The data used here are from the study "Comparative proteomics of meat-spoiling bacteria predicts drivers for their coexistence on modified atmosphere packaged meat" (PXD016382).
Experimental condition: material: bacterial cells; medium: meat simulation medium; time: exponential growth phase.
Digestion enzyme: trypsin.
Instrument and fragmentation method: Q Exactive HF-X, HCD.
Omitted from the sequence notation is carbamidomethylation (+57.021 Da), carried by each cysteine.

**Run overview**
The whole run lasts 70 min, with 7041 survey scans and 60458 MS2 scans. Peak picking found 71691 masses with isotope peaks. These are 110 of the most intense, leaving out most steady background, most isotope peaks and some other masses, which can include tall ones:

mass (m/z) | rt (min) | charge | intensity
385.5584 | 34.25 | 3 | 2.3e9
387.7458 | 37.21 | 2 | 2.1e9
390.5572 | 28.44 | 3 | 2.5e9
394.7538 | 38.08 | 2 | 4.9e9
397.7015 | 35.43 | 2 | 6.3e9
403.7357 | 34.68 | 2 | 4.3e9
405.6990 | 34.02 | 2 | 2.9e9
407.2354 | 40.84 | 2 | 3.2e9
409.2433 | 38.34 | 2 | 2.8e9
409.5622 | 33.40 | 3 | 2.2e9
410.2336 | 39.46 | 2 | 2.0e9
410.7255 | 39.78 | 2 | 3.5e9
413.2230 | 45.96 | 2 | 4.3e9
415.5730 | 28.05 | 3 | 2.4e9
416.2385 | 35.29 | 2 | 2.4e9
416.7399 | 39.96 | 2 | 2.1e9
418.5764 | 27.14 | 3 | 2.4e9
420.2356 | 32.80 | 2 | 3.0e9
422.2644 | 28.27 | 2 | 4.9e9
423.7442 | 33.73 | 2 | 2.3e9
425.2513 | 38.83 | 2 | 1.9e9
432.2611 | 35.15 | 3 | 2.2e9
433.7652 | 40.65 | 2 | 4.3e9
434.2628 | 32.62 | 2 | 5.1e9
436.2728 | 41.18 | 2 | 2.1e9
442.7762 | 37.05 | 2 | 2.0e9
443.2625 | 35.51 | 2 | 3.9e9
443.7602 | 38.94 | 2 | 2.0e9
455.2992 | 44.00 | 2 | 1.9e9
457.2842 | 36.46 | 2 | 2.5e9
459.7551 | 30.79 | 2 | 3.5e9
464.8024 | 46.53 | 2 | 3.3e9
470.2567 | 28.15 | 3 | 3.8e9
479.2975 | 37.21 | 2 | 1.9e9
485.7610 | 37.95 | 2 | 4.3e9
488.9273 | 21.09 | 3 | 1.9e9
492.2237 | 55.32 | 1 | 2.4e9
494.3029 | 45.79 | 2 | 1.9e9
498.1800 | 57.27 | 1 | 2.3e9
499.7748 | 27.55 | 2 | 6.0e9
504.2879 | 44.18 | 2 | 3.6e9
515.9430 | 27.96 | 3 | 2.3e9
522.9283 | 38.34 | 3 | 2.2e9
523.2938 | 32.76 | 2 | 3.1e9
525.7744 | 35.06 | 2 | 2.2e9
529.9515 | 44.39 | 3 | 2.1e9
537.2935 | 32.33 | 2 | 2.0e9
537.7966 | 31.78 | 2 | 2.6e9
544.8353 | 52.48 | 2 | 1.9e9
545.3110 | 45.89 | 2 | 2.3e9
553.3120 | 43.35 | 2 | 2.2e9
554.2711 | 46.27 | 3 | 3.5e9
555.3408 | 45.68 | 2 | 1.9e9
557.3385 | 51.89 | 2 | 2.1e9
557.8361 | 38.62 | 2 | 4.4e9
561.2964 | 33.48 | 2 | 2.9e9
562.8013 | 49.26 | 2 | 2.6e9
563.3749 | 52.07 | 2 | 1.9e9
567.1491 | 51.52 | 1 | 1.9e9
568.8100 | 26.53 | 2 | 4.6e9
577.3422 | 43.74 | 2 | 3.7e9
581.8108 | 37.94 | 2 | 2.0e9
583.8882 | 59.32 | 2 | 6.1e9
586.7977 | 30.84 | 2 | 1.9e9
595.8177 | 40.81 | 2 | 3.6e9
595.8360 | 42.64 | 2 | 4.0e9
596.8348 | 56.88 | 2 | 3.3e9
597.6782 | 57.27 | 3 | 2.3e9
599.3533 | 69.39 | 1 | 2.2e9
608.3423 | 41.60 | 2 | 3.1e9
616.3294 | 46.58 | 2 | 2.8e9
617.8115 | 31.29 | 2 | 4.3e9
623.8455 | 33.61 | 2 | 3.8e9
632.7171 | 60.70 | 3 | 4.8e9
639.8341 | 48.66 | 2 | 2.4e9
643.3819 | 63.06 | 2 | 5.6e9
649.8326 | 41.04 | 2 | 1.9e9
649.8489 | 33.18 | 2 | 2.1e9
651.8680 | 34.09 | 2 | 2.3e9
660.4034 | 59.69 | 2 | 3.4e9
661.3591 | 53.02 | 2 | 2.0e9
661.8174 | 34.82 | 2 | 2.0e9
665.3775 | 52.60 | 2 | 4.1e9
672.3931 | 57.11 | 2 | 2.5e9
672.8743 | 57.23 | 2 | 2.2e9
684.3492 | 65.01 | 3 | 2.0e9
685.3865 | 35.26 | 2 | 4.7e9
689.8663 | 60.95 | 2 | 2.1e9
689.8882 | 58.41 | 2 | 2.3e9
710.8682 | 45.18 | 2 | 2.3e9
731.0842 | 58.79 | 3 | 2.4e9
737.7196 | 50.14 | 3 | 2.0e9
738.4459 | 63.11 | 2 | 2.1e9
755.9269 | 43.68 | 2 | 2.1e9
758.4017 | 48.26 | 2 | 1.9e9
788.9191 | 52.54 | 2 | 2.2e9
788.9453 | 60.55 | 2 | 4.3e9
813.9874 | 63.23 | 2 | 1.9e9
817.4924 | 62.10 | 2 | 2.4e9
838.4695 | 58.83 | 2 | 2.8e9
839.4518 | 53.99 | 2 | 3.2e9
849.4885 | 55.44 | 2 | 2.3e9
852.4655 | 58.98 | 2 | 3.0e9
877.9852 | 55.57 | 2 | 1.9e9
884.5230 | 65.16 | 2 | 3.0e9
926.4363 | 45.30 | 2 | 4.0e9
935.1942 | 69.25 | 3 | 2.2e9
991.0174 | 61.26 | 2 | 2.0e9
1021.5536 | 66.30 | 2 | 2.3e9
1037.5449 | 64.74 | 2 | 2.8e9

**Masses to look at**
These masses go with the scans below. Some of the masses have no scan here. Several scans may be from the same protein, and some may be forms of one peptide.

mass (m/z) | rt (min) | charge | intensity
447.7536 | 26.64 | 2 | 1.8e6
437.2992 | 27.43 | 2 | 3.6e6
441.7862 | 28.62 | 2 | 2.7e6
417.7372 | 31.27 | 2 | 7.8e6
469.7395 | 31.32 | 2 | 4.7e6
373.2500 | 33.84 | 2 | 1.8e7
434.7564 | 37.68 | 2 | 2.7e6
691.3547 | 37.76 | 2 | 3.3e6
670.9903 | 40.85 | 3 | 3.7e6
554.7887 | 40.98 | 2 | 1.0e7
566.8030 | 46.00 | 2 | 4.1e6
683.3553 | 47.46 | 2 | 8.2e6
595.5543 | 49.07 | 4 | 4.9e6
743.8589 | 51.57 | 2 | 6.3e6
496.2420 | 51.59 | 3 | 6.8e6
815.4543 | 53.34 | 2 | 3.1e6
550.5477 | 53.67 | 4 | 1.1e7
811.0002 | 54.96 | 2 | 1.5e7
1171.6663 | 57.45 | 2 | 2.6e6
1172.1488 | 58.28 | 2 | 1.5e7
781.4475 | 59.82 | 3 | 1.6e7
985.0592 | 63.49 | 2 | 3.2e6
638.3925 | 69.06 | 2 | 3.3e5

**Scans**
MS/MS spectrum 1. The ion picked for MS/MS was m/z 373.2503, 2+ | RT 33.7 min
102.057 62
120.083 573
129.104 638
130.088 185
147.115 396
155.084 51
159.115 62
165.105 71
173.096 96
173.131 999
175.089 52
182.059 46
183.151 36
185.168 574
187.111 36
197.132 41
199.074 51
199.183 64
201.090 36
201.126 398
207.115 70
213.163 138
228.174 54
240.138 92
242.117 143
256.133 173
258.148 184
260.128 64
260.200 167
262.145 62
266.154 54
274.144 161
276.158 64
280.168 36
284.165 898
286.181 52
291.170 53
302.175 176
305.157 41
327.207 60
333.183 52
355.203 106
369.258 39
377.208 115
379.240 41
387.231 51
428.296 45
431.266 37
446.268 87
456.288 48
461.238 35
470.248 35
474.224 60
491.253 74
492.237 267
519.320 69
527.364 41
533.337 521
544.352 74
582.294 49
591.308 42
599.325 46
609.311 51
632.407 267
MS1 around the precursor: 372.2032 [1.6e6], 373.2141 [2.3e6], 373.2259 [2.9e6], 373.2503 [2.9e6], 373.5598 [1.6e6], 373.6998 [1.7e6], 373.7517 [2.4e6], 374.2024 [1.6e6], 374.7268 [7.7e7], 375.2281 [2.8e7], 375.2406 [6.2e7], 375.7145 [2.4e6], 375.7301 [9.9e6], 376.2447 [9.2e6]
Rank 1: IVSSVIK
Posterior probability: 95%
From: CDP-glycerol glycerophosphotransferase family protein (CNY62_04720, A0A1D2KKA5)
Annotation: 129.104 y1-H2O, 130.088 y1-NH3, 147.115 y1, 185.168 a2, 213.163 b2, 256.133 int(VSS-H2O), 260.200 y2, 274.144 int(VSS), 387.231 b4, 428.296 y4-H2O, 533.337 y5, 632.407 y6
Further peaks fit a co-eluting peptide: VKVLSVDTEK (3+, m/z 373.23): 228.174 b2, 276.158 y2, 377.208 y3, 492.237 y4, 527.364 b5, 591.308 y5

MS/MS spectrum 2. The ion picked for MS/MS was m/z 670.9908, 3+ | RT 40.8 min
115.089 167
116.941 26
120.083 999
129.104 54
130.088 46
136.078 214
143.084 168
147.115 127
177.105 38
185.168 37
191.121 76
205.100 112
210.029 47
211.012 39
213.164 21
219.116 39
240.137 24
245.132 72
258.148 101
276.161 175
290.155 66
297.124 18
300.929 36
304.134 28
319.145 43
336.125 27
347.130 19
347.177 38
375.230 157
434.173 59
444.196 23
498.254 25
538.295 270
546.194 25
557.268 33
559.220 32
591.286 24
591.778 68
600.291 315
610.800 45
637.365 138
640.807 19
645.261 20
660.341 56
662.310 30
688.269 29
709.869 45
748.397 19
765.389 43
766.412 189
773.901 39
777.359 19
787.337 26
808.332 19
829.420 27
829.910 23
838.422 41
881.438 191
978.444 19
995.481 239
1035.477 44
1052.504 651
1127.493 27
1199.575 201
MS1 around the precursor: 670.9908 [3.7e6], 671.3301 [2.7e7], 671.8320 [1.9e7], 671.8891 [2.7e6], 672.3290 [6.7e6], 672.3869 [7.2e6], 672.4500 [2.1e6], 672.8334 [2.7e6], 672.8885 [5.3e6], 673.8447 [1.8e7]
Rank 1: DGYEQVVFCHDKESGLK
Posterior probability: 90%
From: Branched-chain amino acid dehydrogenase (bcd, A0A1D2KIR8)
Annotation: 120.083 imm(F), 129.104 y1-H2O, 130.088 y1-NH3, 136.078 imm(Y), 147.115 y1, 258.148 y5-H2O²⁺, 336.125 b3, 610.800 y10²⁺, 660.341 y11²⁺, 709.869 y12²⁺, 765.389 y13-NH3²⁺, 773.901 y13²⁺, 829.420 y14-H2O²⁺, 829.910 y14-NH3²⁺, 838.422 y14²⁺
Further peaks fit a co-eluting peptide: AAFGNDEVYVEK (2+, m/z 671.33): 143.084 b2, 276.161 y2, 290.155 b3, 347.177 b4, 375.230 y3, 538.295 y4, 637.365 y5, 766.412 y6, 881.438 y7, 995.481 y8, 1052.504 y9, 1199.575 y10

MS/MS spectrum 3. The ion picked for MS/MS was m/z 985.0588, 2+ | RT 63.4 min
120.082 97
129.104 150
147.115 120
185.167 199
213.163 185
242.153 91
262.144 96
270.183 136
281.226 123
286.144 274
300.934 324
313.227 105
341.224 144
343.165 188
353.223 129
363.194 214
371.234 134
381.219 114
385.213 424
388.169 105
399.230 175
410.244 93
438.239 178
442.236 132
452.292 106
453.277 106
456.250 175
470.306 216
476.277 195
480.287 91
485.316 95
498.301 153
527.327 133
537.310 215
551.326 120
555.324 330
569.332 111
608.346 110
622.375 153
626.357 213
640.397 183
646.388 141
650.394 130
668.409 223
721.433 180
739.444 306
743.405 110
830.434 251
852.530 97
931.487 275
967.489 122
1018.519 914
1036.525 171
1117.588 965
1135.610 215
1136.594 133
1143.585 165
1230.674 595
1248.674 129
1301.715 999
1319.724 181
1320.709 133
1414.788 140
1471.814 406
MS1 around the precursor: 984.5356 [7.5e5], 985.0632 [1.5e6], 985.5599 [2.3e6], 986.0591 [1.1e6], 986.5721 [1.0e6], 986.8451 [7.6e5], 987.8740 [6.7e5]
Rank 1: VLN[-17.0265]GLGIAIVSTSEGVITDK
Posterior probability: 70%
Next best: anything else, probability 30%
From: Small ribosomal subunit protein uS8 (rpsH, A0AAW9K143, Carnobacterium maltaromaticum), if the peptide is right
Annotation: 129.104 y1-H2O, 147.115 y1, 185.167 a2, 213.163 b2, 242.153 int(GIA), 262.144 y2, 270.183 int(GVI), 286.144 int(EGV), 341.224 int(GLGI), 363.194 y3, 371.234 int(AIVS), 381.219 int(LN[-17.0265]GL), 399.230 int(EGVI), 452.292 a5, 476.277 y4, 480.287 b5, 537.310 b6, 650.394 b7, 721.433 b8, 743.405 y7-H2O, 830.434 y8-H2O, 931.487 y9-H2O, 1018.519 y10-H2O, 1036.525 y10, 1117.588 y11-H2O, 1135.610 y11, 1230.674 y12-H2O, 1248.674 y12, 1301.715 y13-H2O, 1319.724 y13, 1320.709 b14-NH3, 1414.788 y14-H2O, 1471.814 y15-H2O

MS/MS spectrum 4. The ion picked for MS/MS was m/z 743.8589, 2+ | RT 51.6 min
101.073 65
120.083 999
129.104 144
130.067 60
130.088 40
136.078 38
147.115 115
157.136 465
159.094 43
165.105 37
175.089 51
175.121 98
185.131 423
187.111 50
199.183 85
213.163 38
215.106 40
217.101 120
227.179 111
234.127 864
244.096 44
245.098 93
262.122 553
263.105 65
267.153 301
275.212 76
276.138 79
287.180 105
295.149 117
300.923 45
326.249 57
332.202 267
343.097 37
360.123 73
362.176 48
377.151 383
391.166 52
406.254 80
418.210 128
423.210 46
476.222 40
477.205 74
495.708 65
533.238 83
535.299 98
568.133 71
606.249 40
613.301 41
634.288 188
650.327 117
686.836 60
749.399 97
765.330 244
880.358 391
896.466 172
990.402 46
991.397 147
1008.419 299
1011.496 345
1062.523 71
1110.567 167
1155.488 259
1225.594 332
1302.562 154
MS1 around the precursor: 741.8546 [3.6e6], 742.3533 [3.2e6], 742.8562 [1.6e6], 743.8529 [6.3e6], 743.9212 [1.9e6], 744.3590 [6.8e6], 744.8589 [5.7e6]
Rank 1: NFDVDFVDEMKK
Posterior probability: 99%
From: CDP-glycerol glycerophosphotransferase family protein (CNY62_04720, A0A1D2KKA5)
Annotation: 120.083 imm(F), 129.104 y1-H2O, 130.088 y1-NH3, 147.115 y1, 187.111 int(DV-CO), 215.106 int(DV), 234.127 a2, 245.098 b2-NH3, 262.122 b2, 263.105 int(FD), 275.212 y2, 360.123 b3-NH3, 362.176 int(FDV), 377.151 b3, 406.254 y3, 476.222 b4, 477.205 int(FDVD), 535.299 y4, 613.301 y10²⁺, 650.327 y5, 686.836 y11²⁺, 749.399 y6, 896.466 y7, 1011.496 y8, 1110.567 y9, 1225.594 y10

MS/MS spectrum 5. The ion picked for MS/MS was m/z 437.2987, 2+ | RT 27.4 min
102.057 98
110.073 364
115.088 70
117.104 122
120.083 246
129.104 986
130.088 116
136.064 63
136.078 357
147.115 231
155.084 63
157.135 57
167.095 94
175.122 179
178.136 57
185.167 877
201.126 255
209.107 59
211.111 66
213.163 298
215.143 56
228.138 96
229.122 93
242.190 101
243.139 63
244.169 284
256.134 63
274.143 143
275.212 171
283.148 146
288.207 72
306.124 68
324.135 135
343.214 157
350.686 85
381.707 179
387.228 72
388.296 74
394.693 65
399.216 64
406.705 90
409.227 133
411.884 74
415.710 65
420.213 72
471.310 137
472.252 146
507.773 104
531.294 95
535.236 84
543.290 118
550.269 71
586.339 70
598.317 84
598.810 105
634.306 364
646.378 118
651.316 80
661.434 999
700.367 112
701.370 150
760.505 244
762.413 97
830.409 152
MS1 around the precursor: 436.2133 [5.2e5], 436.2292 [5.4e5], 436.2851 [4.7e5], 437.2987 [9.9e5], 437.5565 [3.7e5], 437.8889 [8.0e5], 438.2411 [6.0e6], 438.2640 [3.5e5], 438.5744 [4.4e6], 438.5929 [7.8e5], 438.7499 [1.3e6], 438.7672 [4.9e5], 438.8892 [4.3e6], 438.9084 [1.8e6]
Against scan 1, the neutral mass is about 128.10 Da heavier. Shared peaks include scan 1's b2, b4 and y1. Shifted by that mass: scan 1's y2 to 388.296 (y3 here), y5 to 661.434 (y6 here), y6 to 760.505 (y7 here).
Rank 1: IVSSVIKK
Posterior probability: 99%
From: CDP-glycerol glycerophosphotransferase family protein (CNY62_04720, A0A1D2KKA5)
Annotation: 129.104 y1-H2O, 130.088 y1-NH3, 147.115 y1, 185.167 a2, 213.163 b2, 256.134 int(VSS-H2O), 274.143 int(VSS), 275.212 y2, 387.228 b4, 388.296 y3, 661.434 y6, 760.505 y7

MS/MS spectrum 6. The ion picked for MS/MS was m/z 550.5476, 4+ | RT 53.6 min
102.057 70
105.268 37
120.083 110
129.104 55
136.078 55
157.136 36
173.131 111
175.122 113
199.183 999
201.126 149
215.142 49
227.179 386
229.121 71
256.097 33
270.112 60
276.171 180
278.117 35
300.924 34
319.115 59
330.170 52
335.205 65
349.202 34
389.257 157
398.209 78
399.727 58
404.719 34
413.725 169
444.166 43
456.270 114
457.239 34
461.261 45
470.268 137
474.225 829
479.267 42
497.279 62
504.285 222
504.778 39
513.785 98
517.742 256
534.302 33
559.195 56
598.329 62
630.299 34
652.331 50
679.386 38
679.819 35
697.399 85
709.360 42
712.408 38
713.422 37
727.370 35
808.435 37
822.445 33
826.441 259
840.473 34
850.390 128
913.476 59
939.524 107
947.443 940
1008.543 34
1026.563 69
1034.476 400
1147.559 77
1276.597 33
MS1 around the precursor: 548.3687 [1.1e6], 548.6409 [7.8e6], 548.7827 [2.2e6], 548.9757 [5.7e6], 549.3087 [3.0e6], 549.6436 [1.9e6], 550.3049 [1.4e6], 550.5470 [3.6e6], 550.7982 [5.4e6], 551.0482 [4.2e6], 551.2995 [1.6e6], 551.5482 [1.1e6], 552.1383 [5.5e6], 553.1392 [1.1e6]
Rank 1: VKAVCGSSNN[+0.9840]QLLDIEKHGK as its M+1 isotope
Posterior probability: 20%
Next best: VKAVCGSSNNQLLDIEKHGK as its M+2 isotope, probability 20%; VKAVCGSSN[+0.9840]NQLLDIEKHGK as its M+1 isotope, probability 15%; anything else, probability 45%
From: Branched-chain amino acid dehydrogenase (bcd, A0A1D2KIR8), if the peptide is right
Annotation (first sequence): 404.719 y7-H2O²⁺, 413.725 y7²⁺, 461.261 y8-H2O²⁺, 470.268 y8²⁺, 598.329 y5, 808.435 y7-H2O, 826.441 y7, 939.524 y8

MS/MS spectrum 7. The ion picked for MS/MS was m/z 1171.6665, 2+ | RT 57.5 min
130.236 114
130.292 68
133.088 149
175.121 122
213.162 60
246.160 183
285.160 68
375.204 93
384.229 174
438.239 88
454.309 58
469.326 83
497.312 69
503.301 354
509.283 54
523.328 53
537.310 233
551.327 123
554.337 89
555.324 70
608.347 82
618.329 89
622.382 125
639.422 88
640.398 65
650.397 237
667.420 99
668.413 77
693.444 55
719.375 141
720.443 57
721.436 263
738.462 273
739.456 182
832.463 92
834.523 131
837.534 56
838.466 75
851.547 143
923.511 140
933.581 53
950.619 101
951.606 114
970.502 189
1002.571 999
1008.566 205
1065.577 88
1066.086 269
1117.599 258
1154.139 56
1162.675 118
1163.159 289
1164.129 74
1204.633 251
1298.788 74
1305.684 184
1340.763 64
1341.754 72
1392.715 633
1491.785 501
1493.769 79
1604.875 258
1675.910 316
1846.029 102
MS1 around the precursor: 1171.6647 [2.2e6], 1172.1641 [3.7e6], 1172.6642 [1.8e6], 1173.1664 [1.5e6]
Rank 1: VLNGLGIAIVSTSEGVITDKEAR
Posterior probability: 99%
From: Small ribosomal subunit protein uS8 (rpsH, A0AAW9K143, Carnobacterium maltaromaticum)
Annotation: 175.121 y1, 213.162 b2, 246.160 y2, 285.160 int(LNG), 375.204 y3, 384.229 b4, 497.312 b5, 503.301 y4, 537.310 b6-NH3, 554.337 b6, 618.329 y5, 650.397 b7-NH3, 667.420 b7, 719.375 y6, 720.443 b8-H2O, 721.436 b8-NH3, 738.462 b8, 832.463 y7, 834.523 b9-NH3, 838.466 y16²⁺, 851.547 b9, 923.511 y18²⁺, 933.581 b10-NH3, 950.619 b10, 1008.566 y20²⁺, 1117.599 y10, 1163.159 parent-NH3²⁺, 1204.633 y11, 1305.684 y12, 1392.715 y13, 1491.785 y14, 1604.875 y15, 1675.910 y16, 1846.029 y18

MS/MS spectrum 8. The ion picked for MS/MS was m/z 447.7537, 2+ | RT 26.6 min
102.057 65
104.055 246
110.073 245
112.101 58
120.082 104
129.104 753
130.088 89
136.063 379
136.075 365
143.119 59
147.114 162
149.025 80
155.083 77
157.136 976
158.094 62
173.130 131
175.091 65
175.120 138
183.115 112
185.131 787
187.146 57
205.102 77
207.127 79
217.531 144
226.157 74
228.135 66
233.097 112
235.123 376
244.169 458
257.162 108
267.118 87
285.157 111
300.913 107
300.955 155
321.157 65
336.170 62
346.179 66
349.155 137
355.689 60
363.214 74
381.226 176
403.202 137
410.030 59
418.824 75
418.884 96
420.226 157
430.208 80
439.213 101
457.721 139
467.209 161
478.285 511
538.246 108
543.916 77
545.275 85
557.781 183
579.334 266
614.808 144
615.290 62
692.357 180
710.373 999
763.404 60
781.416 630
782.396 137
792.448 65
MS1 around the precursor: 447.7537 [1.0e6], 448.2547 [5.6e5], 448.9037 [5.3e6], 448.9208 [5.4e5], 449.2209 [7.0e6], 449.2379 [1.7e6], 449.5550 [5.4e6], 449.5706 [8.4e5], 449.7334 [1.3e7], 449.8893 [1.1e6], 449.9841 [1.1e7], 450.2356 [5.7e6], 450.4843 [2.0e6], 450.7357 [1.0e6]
Rank 1: LAMTPHPK
Posterior probability: 99%
From: Glutamate--cysteine ligase (BTBSAS_30059, A0A2X0SA10)
Annotation: 104.055 imm(M), 110.073 imm(H), 129.104 y1-H2O, 130.088 y1-NH3, 147.114 y1, 157.136 a2, 185.131 b2, 205.102 int(MT-CO), 207.127 int(PH-CO), 226.157 y2-H2O, 233.097 int(MT), 235.123 int(PH), 244.169 y2, 336.170 int(TPH), 355.689 y6²⁺, 381.226 y3, 478.285 y4, 579.334 y5, 692.357 y6-H2O, 710.373 y6, 763.404 y7-H2O, 781.416 y7

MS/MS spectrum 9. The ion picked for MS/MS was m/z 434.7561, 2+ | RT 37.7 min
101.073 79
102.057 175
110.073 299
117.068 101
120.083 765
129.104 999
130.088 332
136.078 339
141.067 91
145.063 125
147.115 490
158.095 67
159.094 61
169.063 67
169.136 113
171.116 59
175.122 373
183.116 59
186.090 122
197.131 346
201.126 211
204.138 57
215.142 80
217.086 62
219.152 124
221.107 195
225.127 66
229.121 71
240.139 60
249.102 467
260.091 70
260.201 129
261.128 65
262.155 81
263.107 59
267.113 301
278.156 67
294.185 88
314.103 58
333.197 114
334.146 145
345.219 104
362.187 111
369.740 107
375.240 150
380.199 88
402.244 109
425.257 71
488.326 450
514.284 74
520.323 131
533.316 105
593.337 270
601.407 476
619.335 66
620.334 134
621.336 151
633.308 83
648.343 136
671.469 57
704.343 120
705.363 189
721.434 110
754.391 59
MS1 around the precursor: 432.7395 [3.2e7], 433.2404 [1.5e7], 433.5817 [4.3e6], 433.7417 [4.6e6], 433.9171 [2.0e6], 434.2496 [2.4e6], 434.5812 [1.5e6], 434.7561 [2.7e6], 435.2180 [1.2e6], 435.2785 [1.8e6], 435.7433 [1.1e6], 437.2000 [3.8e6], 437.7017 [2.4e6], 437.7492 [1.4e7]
Rank 1: FKDFAIK
Posterior probability: 95%
From: CDP-glycerol glycerophosphotransferase family protein (CNY62_04720, A0A1D2KKA5)
Annotation: 120.083 imm(F), 130.088 y1-NH3, 147.115 y1, 260.201 y2, 261.128 b4-NH3²⁺, 593.337 y5, 705.363 b6-NH3, 721.434 y6

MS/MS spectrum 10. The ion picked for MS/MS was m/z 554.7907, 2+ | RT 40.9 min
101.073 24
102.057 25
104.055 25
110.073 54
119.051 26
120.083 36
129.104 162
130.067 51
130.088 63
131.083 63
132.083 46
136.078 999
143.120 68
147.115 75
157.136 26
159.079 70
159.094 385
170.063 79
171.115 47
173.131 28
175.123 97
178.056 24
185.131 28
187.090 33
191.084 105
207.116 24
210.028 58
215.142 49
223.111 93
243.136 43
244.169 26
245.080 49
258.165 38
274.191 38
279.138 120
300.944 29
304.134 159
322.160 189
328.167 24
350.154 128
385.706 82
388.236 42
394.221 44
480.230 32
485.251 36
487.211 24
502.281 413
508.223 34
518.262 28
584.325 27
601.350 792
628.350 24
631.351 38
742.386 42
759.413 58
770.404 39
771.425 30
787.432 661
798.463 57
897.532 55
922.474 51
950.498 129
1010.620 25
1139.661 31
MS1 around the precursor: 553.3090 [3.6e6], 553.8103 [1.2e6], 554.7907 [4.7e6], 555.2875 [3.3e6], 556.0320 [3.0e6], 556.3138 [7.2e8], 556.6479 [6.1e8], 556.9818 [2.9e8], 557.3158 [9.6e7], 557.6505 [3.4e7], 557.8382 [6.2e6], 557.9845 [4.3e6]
Rank 1: ASYWVNNVR
Posterior probability: 99%
From: CDP-glycerol glycerophosphotransferase family protein (CNY62_04720, A0A1D2KKA5)
Annotation: 131.083 a2, 136.078 imm(Y), 159.079 b2, 159.094 imm(W), 175.123 y1, 274.191 y2, 304.134 b3-H2O, 322.160 int(YW-CO), 328.167 int(VNN), 350.154 int(YW), 385.706 y6-NH3²⁺, 388.236 y3, 394.221 y6²⁺, 480.230 a4, 485.251 y4-NH3, 502.281 y4, 508.223 b4, 584.325 y5-NH3, 601.350 y5, 770.404 y6-NH3, 787.432 y6, 950.498 y7

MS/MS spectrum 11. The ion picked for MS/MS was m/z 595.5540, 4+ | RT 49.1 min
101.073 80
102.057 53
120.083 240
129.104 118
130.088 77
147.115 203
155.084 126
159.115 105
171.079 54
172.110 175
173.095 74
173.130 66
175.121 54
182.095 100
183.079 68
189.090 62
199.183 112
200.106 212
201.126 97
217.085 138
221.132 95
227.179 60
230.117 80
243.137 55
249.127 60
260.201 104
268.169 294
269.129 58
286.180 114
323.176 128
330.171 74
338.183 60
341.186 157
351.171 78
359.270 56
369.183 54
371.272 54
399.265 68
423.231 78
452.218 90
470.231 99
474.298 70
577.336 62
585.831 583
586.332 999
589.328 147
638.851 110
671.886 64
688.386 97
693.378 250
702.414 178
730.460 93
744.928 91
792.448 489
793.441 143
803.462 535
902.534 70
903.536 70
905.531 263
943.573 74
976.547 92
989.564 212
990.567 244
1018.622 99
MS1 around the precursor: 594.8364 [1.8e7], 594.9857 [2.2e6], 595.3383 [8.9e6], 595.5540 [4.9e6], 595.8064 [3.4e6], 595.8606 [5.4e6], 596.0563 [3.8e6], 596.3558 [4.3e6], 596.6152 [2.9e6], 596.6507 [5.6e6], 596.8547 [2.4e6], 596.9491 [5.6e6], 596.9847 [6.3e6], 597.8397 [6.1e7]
Rank 1: LLHAYSESSFEQFNLEHSIK
Posterior probability: 60%
Next best: anything else, probability 40%
From: Glutamate--cysteine ligase (BTBSAS_30059, A0A2X0SA10), if the peptide is right
Annotation: 120.083 imm(F), 130.088 y1-NH3, 147.115 y1, 199.183 a2, 227.179 b2, 260.201 y2

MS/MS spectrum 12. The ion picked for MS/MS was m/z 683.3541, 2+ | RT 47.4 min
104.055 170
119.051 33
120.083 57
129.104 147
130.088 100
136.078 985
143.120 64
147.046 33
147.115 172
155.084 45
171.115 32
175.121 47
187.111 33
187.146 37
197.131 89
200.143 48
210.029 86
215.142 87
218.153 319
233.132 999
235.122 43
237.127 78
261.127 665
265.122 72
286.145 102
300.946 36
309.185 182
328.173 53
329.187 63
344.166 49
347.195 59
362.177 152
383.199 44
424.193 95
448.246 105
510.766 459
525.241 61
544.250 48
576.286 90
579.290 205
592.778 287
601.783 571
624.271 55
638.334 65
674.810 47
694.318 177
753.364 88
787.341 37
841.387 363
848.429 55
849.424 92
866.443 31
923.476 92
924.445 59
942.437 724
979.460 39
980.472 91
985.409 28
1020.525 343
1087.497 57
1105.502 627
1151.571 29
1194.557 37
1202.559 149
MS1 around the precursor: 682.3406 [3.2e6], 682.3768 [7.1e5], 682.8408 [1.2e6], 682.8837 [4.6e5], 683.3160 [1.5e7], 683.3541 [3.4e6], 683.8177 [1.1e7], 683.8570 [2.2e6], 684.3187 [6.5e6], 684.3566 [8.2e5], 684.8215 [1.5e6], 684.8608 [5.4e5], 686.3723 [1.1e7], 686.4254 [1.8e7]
Rank 1: LTMPGIDQATYR
Posterior probability: 99%
From: CDP-glycerol glycerophosphotransferase family protein (CNY62_04720, A0A1D2KKA5)
Annotation: 104.055 imm(M), 136.078 imm(Y), 175.121 y1, 187.146 a2, 197.131 b2-H2O, 215.142 b2, 286.145 int(GID), 328.173 b3-H2O, 383.199 int(PGID), 510.766 y9²⁺, 576.286 y10²⁺, 638.334 y5, 753.364 y6, 849.424 y7-NH3, 866.443 y7, 923.476 y8, 1020.525 y9, 1151.571 y10
Further peaks fit a co-eluting peptide: YPYTFDMTEAK (2+, m/z 683.32): 147.115 y1, 218.153 y2, 261.127 b2, 347.195 y3, 424.193 b3, 448.246 y4, 525.241 b4, 579.290 y5, 694.318 y6, 787.341 b6, 841.387 y7, 942.437 y8, 1105.502 y9, 1202.559 y10

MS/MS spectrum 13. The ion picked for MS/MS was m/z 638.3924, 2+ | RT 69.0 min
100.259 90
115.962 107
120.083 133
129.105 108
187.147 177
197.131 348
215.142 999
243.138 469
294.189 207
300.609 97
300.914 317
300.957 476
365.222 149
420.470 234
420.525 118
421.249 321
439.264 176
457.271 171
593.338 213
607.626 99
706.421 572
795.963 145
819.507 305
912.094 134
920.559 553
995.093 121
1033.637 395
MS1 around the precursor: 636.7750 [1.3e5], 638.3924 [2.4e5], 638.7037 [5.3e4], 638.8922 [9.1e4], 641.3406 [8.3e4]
Rank 1: EILTILDLAFK
Posterior probability: 99%
From: Ornithine carbamoyltransferase (argF, A0A1D2LJ83)
Annotation: 120.083 imm(F), 129.105 y1-H2O, 215.142 a2, 243.138 b2, 294.189 y2, 365.222 y3, 439.264 b4-H2O, 457.271 b4, 593.338 y5, 706.421 y6, 819.507 y7, 920.559 y8, 1033.637 y9

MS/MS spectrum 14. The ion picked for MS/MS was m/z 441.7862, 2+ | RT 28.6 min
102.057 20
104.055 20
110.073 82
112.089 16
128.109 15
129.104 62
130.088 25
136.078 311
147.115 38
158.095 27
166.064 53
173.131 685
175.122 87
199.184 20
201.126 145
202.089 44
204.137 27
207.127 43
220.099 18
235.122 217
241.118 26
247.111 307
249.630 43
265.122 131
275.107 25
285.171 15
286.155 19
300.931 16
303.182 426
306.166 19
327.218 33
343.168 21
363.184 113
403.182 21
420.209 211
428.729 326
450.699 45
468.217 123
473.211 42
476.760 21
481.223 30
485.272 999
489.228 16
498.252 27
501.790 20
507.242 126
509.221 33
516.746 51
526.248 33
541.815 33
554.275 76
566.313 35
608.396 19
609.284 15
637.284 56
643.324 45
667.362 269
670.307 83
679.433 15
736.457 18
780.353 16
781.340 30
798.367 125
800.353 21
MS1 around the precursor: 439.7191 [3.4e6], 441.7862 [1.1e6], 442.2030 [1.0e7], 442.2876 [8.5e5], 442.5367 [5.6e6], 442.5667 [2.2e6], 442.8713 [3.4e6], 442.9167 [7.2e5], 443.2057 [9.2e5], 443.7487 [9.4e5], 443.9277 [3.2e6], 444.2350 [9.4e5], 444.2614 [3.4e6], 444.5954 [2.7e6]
Rank 1: RPQLLAGK
Posterior probability: 90%
From: Ornithine carbamoyltransferase (argF, A0A1D2LJ83)
Annotation: 112.089 imm(R-NH3), 129.104 y1-H2O, 130.088 y1-NH3, 147.115 y1, 204.137 y2, 608.396 b5, 679.433 b6, 736.457 b7
Further peaks fit a co-eluting peptide: EYPHQYSGGMR (3+, m/z 442.20): 175.122 y1, 306.166 y2, 363.184 y3, 420.209 y4, 507.242 y5, 670.307 y6, 798.367 y7

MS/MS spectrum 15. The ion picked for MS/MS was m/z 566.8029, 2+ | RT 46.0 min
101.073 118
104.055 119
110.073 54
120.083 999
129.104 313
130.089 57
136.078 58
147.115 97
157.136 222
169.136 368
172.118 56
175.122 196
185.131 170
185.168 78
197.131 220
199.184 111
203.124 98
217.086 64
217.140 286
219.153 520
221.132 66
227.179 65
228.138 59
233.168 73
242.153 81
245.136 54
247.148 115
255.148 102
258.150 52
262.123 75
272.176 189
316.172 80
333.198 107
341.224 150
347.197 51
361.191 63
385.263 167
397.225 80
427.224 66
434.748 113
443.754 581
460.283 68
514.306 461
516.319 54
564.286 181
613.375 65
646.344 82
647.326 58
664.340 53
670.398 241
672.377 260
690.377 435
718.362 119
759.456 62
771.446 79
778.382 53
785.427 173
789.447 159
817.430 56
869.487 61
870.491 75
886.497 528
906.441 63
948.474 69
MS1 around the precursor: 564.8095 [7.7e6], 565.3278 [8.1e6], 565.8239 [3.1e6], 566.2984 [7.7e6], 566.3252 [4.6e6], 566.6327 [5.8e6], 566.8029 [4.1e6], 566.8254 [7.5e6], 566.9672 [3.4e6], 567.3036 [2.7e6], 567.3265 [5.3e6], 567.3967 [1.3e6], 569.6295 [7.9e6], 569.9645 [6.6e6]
Rank 1: AIMVASYHQL
Posterior probability: 90%
From: Ornithine carbamoyltransferase (argF, A0A1D2LJ83)
Annotation: 101.073 imm(Q), 104.055 imm(M), 110.073 imm(H), 136.078 imm(Y), 157.136 a2, 185.131 b2, 242.153 y2-H2O, 316.172 b3, 397.225 y3, 647.326 y5, 718.362 y6, 817.430 y7, 948.474 y8
Further peaks fit a co-eluting peptide: FVPVTELAEK (2+, m/z 566.82): 147.115 y1, 247.148 b2, 347.197 y3, 460.283 y4, 690.377 y6, 789.447 y7, 886.497 y8

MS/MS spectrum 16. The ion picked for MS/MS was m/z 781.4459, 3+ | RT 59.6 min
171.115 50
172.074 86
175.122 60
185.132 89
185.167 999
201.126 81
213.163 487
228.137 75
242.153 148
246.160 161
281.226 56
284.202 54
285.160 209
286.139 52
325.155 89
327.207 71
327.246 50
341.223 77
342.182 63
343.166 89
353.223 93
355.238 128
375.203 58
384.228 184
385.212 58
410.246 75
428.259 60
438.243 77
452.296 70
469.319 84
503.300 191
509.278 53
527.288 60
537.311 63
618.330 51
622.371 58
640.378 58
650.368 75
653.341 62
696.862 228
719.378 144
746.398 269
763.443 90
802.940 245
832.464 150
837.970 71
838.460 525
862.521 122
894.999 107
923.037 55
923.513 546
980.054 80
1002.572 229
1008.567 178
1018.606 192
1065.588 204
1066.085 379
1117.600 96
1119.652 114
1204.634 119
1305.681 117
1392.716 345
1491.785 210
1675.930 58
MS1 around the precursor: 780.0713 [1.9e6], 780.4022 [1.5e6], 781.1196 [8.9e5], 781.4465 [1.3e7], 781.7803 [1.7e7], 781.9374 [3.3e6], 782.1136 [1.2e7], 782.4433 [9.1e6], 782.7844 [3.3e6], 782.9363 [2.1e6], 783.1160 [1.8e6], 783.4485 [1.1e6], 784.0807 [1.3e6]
Same neutral mass as scan 7, in a different charge state, but 2 min later. Recurring here: that scan's y10, y11, y12, y13, y14, y16²⁺, y18²⁺ and y20²⁺.
Rank 1: VLNGLGIAIVSTSEGVITDKEAR
Posterior probability: 99%
From: Small ribosomal subunit protein uS8 (rpsH, A0AAW9K143, Carnobacterium maltaromaticum)
Annotation: 171.115 int(GL), 172.074 int(NG), 175.122 y1, 185.132 int(IA), 185.167 a2, 213.163 b2, 228.137 int(LN), 242.153 int(GIA), 246.160 y2, 284.202 int(LGI), 285.160 int(LNG), 327.207 b3, 341.223 int(GLGI), 342.182 int(NGLG), 355.238 int(LGIA), 375.203 y3, 384.228 b4, 503.300 y4, 537.311 b6-NH3, 618.330 y5, 653.341 y12²⁺, 696.862 y13²⁺, 719.378 y6, 746.398 y14²⁺, 802.940 y15²⁺, 832.464 y7, 838.460 y16²⁺, 894.999 y17²⁺, 923.513 y18²⁺, 980.054 y19²⁺, 1008.567 y20²⁺, 1065.588 y21²⁺, 1066.085 y21²⁺+i, 1117.600 y10, 1204.634 y11, 1305.681 y12, 1392.716 y13, 1491.785 y14
Further peaks fit a co-eluting peptide: EVNTTGVVLNELFK (2+, m/z 781.94): 343.166 b3, 763.443 y6, 862.521 y7, 1018.606 y9, 1119.652 y10

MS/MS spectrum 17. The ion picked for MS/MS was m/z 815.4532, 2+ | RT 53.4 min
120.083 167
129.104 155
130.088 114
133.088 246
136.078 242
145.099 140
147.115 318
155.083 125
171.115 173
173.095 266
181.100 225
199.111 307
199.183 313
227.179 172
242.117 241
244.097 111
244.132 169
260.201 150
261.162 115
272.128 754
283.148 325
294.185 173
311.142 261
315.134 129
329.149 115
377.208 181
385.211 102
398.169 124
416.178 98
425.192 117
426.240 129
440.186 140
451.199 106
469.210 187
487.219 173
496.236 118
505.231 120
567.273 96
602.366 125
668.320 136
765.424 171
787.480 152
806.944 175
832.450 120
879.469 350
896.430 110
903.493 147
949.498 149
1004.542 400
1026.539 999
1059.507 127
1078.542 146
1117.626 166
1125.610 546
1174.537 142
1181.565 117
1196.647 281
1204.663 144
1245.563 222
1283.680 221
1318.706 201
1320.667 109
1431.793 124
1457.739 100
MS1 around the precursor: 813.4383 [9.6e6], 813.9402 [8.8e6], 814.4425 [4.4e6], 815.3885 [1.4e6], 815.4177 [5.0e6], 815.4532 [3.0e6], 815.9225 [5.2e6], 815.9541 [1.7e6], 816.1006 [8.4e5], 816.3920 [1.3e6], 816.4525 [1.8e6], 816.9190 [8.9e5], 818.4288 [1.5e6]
Rank 1: PTLNSLTADNLLTEK
Posterior probability: 99%
From: Ornithine carbamoyltransferase (argF, A0A1D2LJ83)
Annotation: 129.104 y1-H2O, 130.088 y1-NH3, 147.115 y1, 171.115 a2, 181.100 b2-H2O, 199.111 b2, 294.185 b3-H2O, 377.208 y3, 426.240 b4, 806.944 parent-NH3²⁺, 832.450 y7, 903.493 y8, 1004.542 y9, 1117.626 y10, 1204.663 y11, 1318.706 y12, 1431.793 y13
Further peaks fit a co-eluting peptide: ATSSSAVFNYNDILK (2+, m/z 815.42): 173.095 b2, 260.201 y2, 505.231 b6, 765.424 y6, 879.469 y7, 1026.539 y8, 1125.610 y9, 1196.647 y10, 1283.680 y11, 1457.739 y13

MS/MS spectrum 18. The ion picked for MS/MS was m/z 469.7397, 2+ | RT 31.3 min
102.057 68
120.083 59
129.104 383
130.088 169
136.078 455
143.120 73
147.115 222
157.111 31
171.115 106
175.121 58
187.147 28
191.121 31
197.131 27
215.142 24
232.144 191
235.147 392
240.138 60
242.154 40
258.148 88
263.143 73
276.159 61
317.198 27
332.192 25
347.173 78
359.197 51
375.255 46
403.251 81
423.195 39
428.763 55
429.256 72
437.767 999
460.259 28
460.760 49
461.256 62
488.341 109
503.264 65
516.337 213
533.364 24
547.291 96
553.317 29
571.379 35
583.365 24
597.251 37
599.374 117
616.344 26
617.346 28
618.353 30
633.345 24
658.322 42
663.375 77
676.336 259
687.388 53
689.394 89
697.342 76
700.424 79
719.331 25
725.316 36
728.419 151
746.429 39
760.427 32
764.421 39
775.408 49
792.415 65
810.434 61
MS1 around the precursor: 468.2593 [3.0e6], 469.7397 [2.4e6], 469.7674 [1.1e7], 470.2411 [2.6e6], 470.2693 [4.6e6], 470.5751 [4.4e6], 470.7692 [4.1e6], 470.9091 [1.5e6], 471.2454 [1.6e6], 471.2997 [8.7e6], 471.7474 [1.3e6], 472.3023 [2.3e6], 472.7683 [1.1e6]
Rank 1: YVESLN[+0.9840]GR
Posterior probability: 99%
From: Branched-chain amino acid dehydrogenase (bcd, A0A1D2KIR8)
Annotation: 102.057 imm(E), 136.078 imm(Y), 157.111 y1-H2O, 175.121 y1, 232.144 y2, 235.147 a2, 263.143 b2, 347.173 y3, 460.259 y4, 547.291 y5, 658.322 y6-H2O, 676.336 y6, 775.408 y7

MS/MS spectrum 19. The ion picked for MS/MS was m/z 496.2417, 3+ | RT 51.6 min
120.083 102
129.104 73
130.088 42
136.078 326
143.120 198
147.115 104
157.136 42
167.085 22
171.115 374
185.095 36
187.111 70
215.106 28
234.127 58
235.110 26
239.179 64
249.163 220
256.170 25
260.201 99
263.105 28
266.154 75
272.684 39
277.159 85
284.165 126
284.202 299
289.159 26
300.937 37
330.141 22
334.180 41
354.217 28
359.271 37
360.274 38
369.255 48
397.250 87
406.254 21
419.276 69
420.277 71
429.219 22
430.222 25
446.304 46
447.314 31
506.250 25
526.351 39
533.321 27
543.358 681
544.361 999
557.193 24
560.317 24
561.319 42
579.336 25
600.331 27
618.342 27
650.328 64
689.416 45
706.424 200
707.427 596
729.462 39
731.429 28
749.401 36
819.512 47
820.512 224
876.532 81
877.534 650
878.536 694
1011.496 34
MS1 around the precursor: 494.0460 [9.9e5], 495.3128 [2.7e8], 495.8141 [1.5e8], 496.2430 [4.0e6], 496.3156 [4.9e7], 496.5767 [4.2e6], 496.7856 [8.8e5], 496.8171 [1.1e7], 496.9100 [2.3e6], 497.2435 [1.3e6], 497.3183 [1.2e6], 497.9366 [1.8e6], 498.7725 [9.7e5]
Same neutral mass as scan 4, at another charge and at about the same time. Shared peaks include scan 4's y1, y3, y5, y6 and y8.
Rank 1: NFDVDFVDEMKK
Posterior probability: 90%
From: CDP-glycerol glycerophosphotransferase family protein (CNY62_04720, A0A1D2KKA5)
Annotation: 120.083 imm(F), 129.104 y1-H2O, 130.088 y1-NH3, 147.115 y1, 234.127 a2, 406.254 y3, 506.250 y8²⁺, 650.328 y5, 749.401 y6, 1011.496 y8
Further peaks fit a co-eluting peptide: LGLYPSVLK (2+, m/z 495.32): 171.115 b2, 260.201 y2, 284.202 b3, 359.271 y3, 446.304 y4, 543.358 y5, 706.424 y6, 819.512 y7, 876.532 y8

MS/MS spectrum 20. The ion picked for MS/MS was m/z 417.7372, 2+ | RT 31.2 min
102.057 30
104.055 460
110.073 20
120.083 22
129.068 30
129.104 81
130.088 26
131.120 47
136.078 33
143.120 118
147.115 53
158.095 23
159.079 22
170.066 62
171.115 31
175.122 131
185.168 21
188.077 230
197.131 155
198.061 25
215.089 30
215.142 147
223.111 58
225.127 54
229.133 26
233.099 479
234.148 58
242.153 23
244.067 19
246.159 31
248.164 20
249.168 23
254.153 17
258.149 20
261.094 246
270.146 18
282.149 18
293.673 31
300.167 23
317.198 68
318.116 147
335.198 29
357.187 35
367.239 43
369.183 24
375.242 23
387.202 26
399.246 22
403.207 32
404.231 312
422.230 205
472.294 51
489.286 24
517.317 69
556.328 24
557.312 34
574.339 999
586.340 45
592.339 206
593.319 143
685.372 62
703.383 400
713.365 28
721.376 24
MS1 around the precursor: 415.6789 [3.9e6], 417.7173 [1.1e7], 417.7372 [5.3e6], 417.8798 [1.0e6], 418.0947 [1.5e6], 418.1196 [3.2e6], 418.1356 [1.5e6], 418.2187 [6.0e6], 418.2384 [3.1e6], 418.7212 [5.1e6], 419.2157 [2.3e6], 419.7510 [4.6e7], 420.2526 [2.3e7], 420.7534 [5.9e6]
Rank 1: EIGISTSK
Posterior probability: 90%
From: CDP-glycerol glycerophosphotransferase family protein (CNY62_04720, A0A1D2KKA5)
Annotation: 102.057 a1, 129.104 y1-H2O, 130.088 y1-NH3, 147.115 y1, 215.142 a2, 225.127 b2-H2O, 234.148 y2, 282.149 b3-H2O, 335.198 y3, 422.230 y4, 592.339 y6
Further peaks fit a co-eluting peptide: MEGLSAAR (2+, m/z 417.72): 175.122 y1, 246.159 y2, 261.094 b2, 317.198 y3, 318.116 b3, 404.231 y4, 517.317 y5, 574.339 y6, 703.383 y7

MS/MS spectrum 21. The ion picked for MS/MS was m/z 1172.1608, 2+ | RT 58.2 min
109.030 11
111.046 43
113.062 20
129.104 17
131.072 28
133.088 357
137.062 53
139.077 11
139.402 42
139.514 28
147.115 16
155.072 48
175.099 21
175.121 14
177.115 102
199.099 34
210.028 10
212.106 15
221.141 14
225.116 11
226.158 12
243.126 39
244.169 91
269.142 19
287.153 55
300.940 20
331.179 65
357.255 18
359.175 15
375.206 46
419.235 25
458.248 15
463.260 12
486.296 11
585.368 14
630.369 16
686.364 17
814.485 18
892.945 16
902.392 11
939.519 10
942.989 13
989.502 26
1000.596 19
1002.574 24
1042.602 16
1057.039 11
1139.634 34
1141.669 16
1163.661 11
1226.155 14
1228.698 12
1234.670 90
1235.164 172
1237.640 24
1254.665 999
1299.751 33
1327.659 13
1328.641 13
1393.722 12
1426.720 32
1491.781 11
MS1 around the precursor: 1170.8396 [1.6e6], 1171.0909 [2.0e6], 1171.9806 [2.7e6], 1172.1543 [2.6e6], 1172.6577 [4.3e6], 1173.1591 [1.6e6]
Rank 1: VLN[+0.9840]GLGIAIVSTSEGVITDKEAR
Posterior probability: 20%
Next best: NTLLYRIQRFYEQTGLSLK, probability 15%; anything else, probability 65%
From: Small ribosomal subunit protein uS8 (rpsH, A0AAW9K143, Carnobacterium maltaromaticum), if the peptide is right
Annotation (first sequence): 175.121 y1, 375.206 y3, 1057.039 y21-H2O²⁺, 1491.781 y14

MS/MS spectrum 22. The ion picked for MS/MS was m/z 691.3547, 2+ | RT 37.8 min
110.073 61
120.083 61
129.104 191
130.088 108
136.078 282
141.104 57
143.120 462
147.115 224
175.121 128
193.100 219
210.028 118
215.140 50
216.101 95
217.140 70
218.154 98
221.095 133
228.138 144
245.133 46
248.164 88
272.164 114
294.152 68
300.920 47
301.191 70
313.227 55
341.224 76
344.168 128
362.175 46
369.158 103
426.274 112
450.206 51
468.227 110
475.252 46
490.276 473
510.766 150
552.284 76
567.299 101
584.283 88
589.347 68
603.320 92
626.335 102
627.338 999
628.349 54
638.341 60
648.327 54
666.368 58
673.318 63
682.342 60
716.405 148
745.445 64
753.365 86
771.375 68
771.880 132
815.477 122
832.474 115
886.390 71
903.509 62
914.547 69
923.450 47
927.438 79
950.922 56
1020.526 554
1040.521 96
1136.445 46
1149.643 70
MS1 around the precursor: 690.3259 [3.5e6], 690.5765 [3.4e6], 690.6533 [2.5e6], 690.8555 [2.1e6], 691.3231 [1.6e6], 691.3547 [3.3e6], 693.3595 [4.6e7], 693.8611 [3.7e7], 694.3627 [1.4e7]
Compared with scan 12, the neutral mass is about 16.00 Da heavier. Recurring here: that scan's b2, y1, y5, y6, y9 and y9²⁺. Shifted by that mass, divided by the ion's charge: scan 12's y10²⁺ to 584.283.
Rank 1: LTM[+15.9949]PGIDQATYR
Posterior probability: 90%
From: CDP-glycerol glycerophosphotransferase family protein (CNY62_04720, A0A1D2KKA5)
Annotation: 136.078 imm(Y), 175.121 y1, 215.140 b2, 344.168 b3-H2O, 362.175 b3, 510.766 y9²⁺, 552.284 y10-CH4SO²⁺, 584.283 y10²⁺, 638.341 y5, 682.342 parent-H2O²⁺, 753.365 y6, 923.450 y8, 1020.526 y9

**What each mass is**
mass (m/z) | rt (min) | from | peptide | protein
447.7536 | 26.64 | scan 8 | LAMTPHPK | Glutamate--cysteine ligase (A0A2X0SA10)
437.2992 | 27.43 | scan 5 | IVSSVIKK | CDP-glycerol glycerophosphotransferase family protein (A0A1D2KKA5)
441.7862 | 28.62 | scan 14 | RPQLLAGK | argF
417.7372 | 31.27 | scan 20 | EIGISTSK | CDP-glycerol glycerophosphotransferase family protein (A0A1D2KKA5)
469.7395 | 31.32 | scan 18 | YVESLN[+0.9840]GR | bcd
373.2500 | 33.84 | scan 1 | IVSSVIK | CDP-glycerol glycerophosphotransferase family protein (A0A1D2KKA5)
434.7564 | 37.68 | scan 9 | FKDFAIK | CDP-glycerol glycerophosphotransferase family protein (A0A1D2KKA5)
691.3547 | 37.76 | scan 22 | LTM[+15.9949]PGIDQATYR | CDP-glycerol glycerophosphotransferase family protein (A0A1D2KKA5)
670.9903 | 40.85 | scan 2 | DGYEQVVFCHDKESGLK | bcd
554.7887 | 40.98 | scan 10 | ASYWVNNVR | CDP-glycerol glycerophosphotransferase family protein (A0A1D2KKA5)
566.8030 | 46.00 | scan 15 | AIMVASYHQL | argF
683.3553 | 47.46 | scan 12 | LTMPGIDQATYR | CDP-glycerol glycerophosphotransferase family protein (A0A1D2KKA5)
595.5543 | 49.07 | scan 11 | LLHAYSESSFEQFNLEHSIK (uncertain) | Glutamate--cysteine ligase (A0A2X0SA10), if the peptide is right
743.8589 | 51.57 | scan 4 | NFDVDFVDEMKK | CDP-glycerol glycerophosphotransferase family protein (A0A1D2KKA5)
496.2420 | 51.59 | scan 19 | NFDVDFVDEMKK | CDP-glycerol glycerophosphotransferase family protein (A0A1D2KKA5)
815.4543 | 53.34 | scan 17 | PTLNSLTADNLLTEK | argF
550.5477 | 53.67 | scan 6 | VKAVCGSSNN[+0.9840]QLLDIEKHGK as its M+1 isotope (only a guess) | bcd, if the peptide is right
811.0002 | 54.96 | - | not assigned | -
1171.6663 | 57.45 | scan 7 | VLNGLGIAIVSTSEGVITDKEAR | rpsH
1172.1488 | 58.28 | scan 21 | VLN[+0.9840]GLGIAIVSTSEGVITDKEAR (only a guess) | rpsH, if the peptide is right
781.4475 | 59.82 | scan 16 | VLNGLGIAIVSTSEGVITDKEAR | rpsH
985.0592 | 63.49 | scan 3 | VLN[-17.0265]GLGIAIVSTSEGVITDK (uncertain) | rpsH, if the peptide is right
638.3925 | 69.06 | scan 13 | EILTILDLAFK | argF

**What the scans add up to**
- Scans 1, 4, 5, 9, 10, 12, 19, 20 and 22: 7 peptides of CDP-glycerol glycerophosphotransferase family protein (CNY62_04720, A0A1D2KKA5). These scans cover residues 88-96, 128-139, 187-206, 265-271 and 372-379 of its 384 residues.
- Scans 2 and 18: 2 peptides of Branched-chain amino acid dehydrogenase (bcd, A0A1D2KIR8). These scans cover residues 9-25 and 101-108 of its 366 residues. Scan 6 may belong here too.
- Scans 13, 14, 15 and 17: 4 peptides of Ornithine carbamoyltransferase (argF, A0A1D2LJ83). These scans cover residues 2-27, 37-44 and 318-327 of its 327 residues.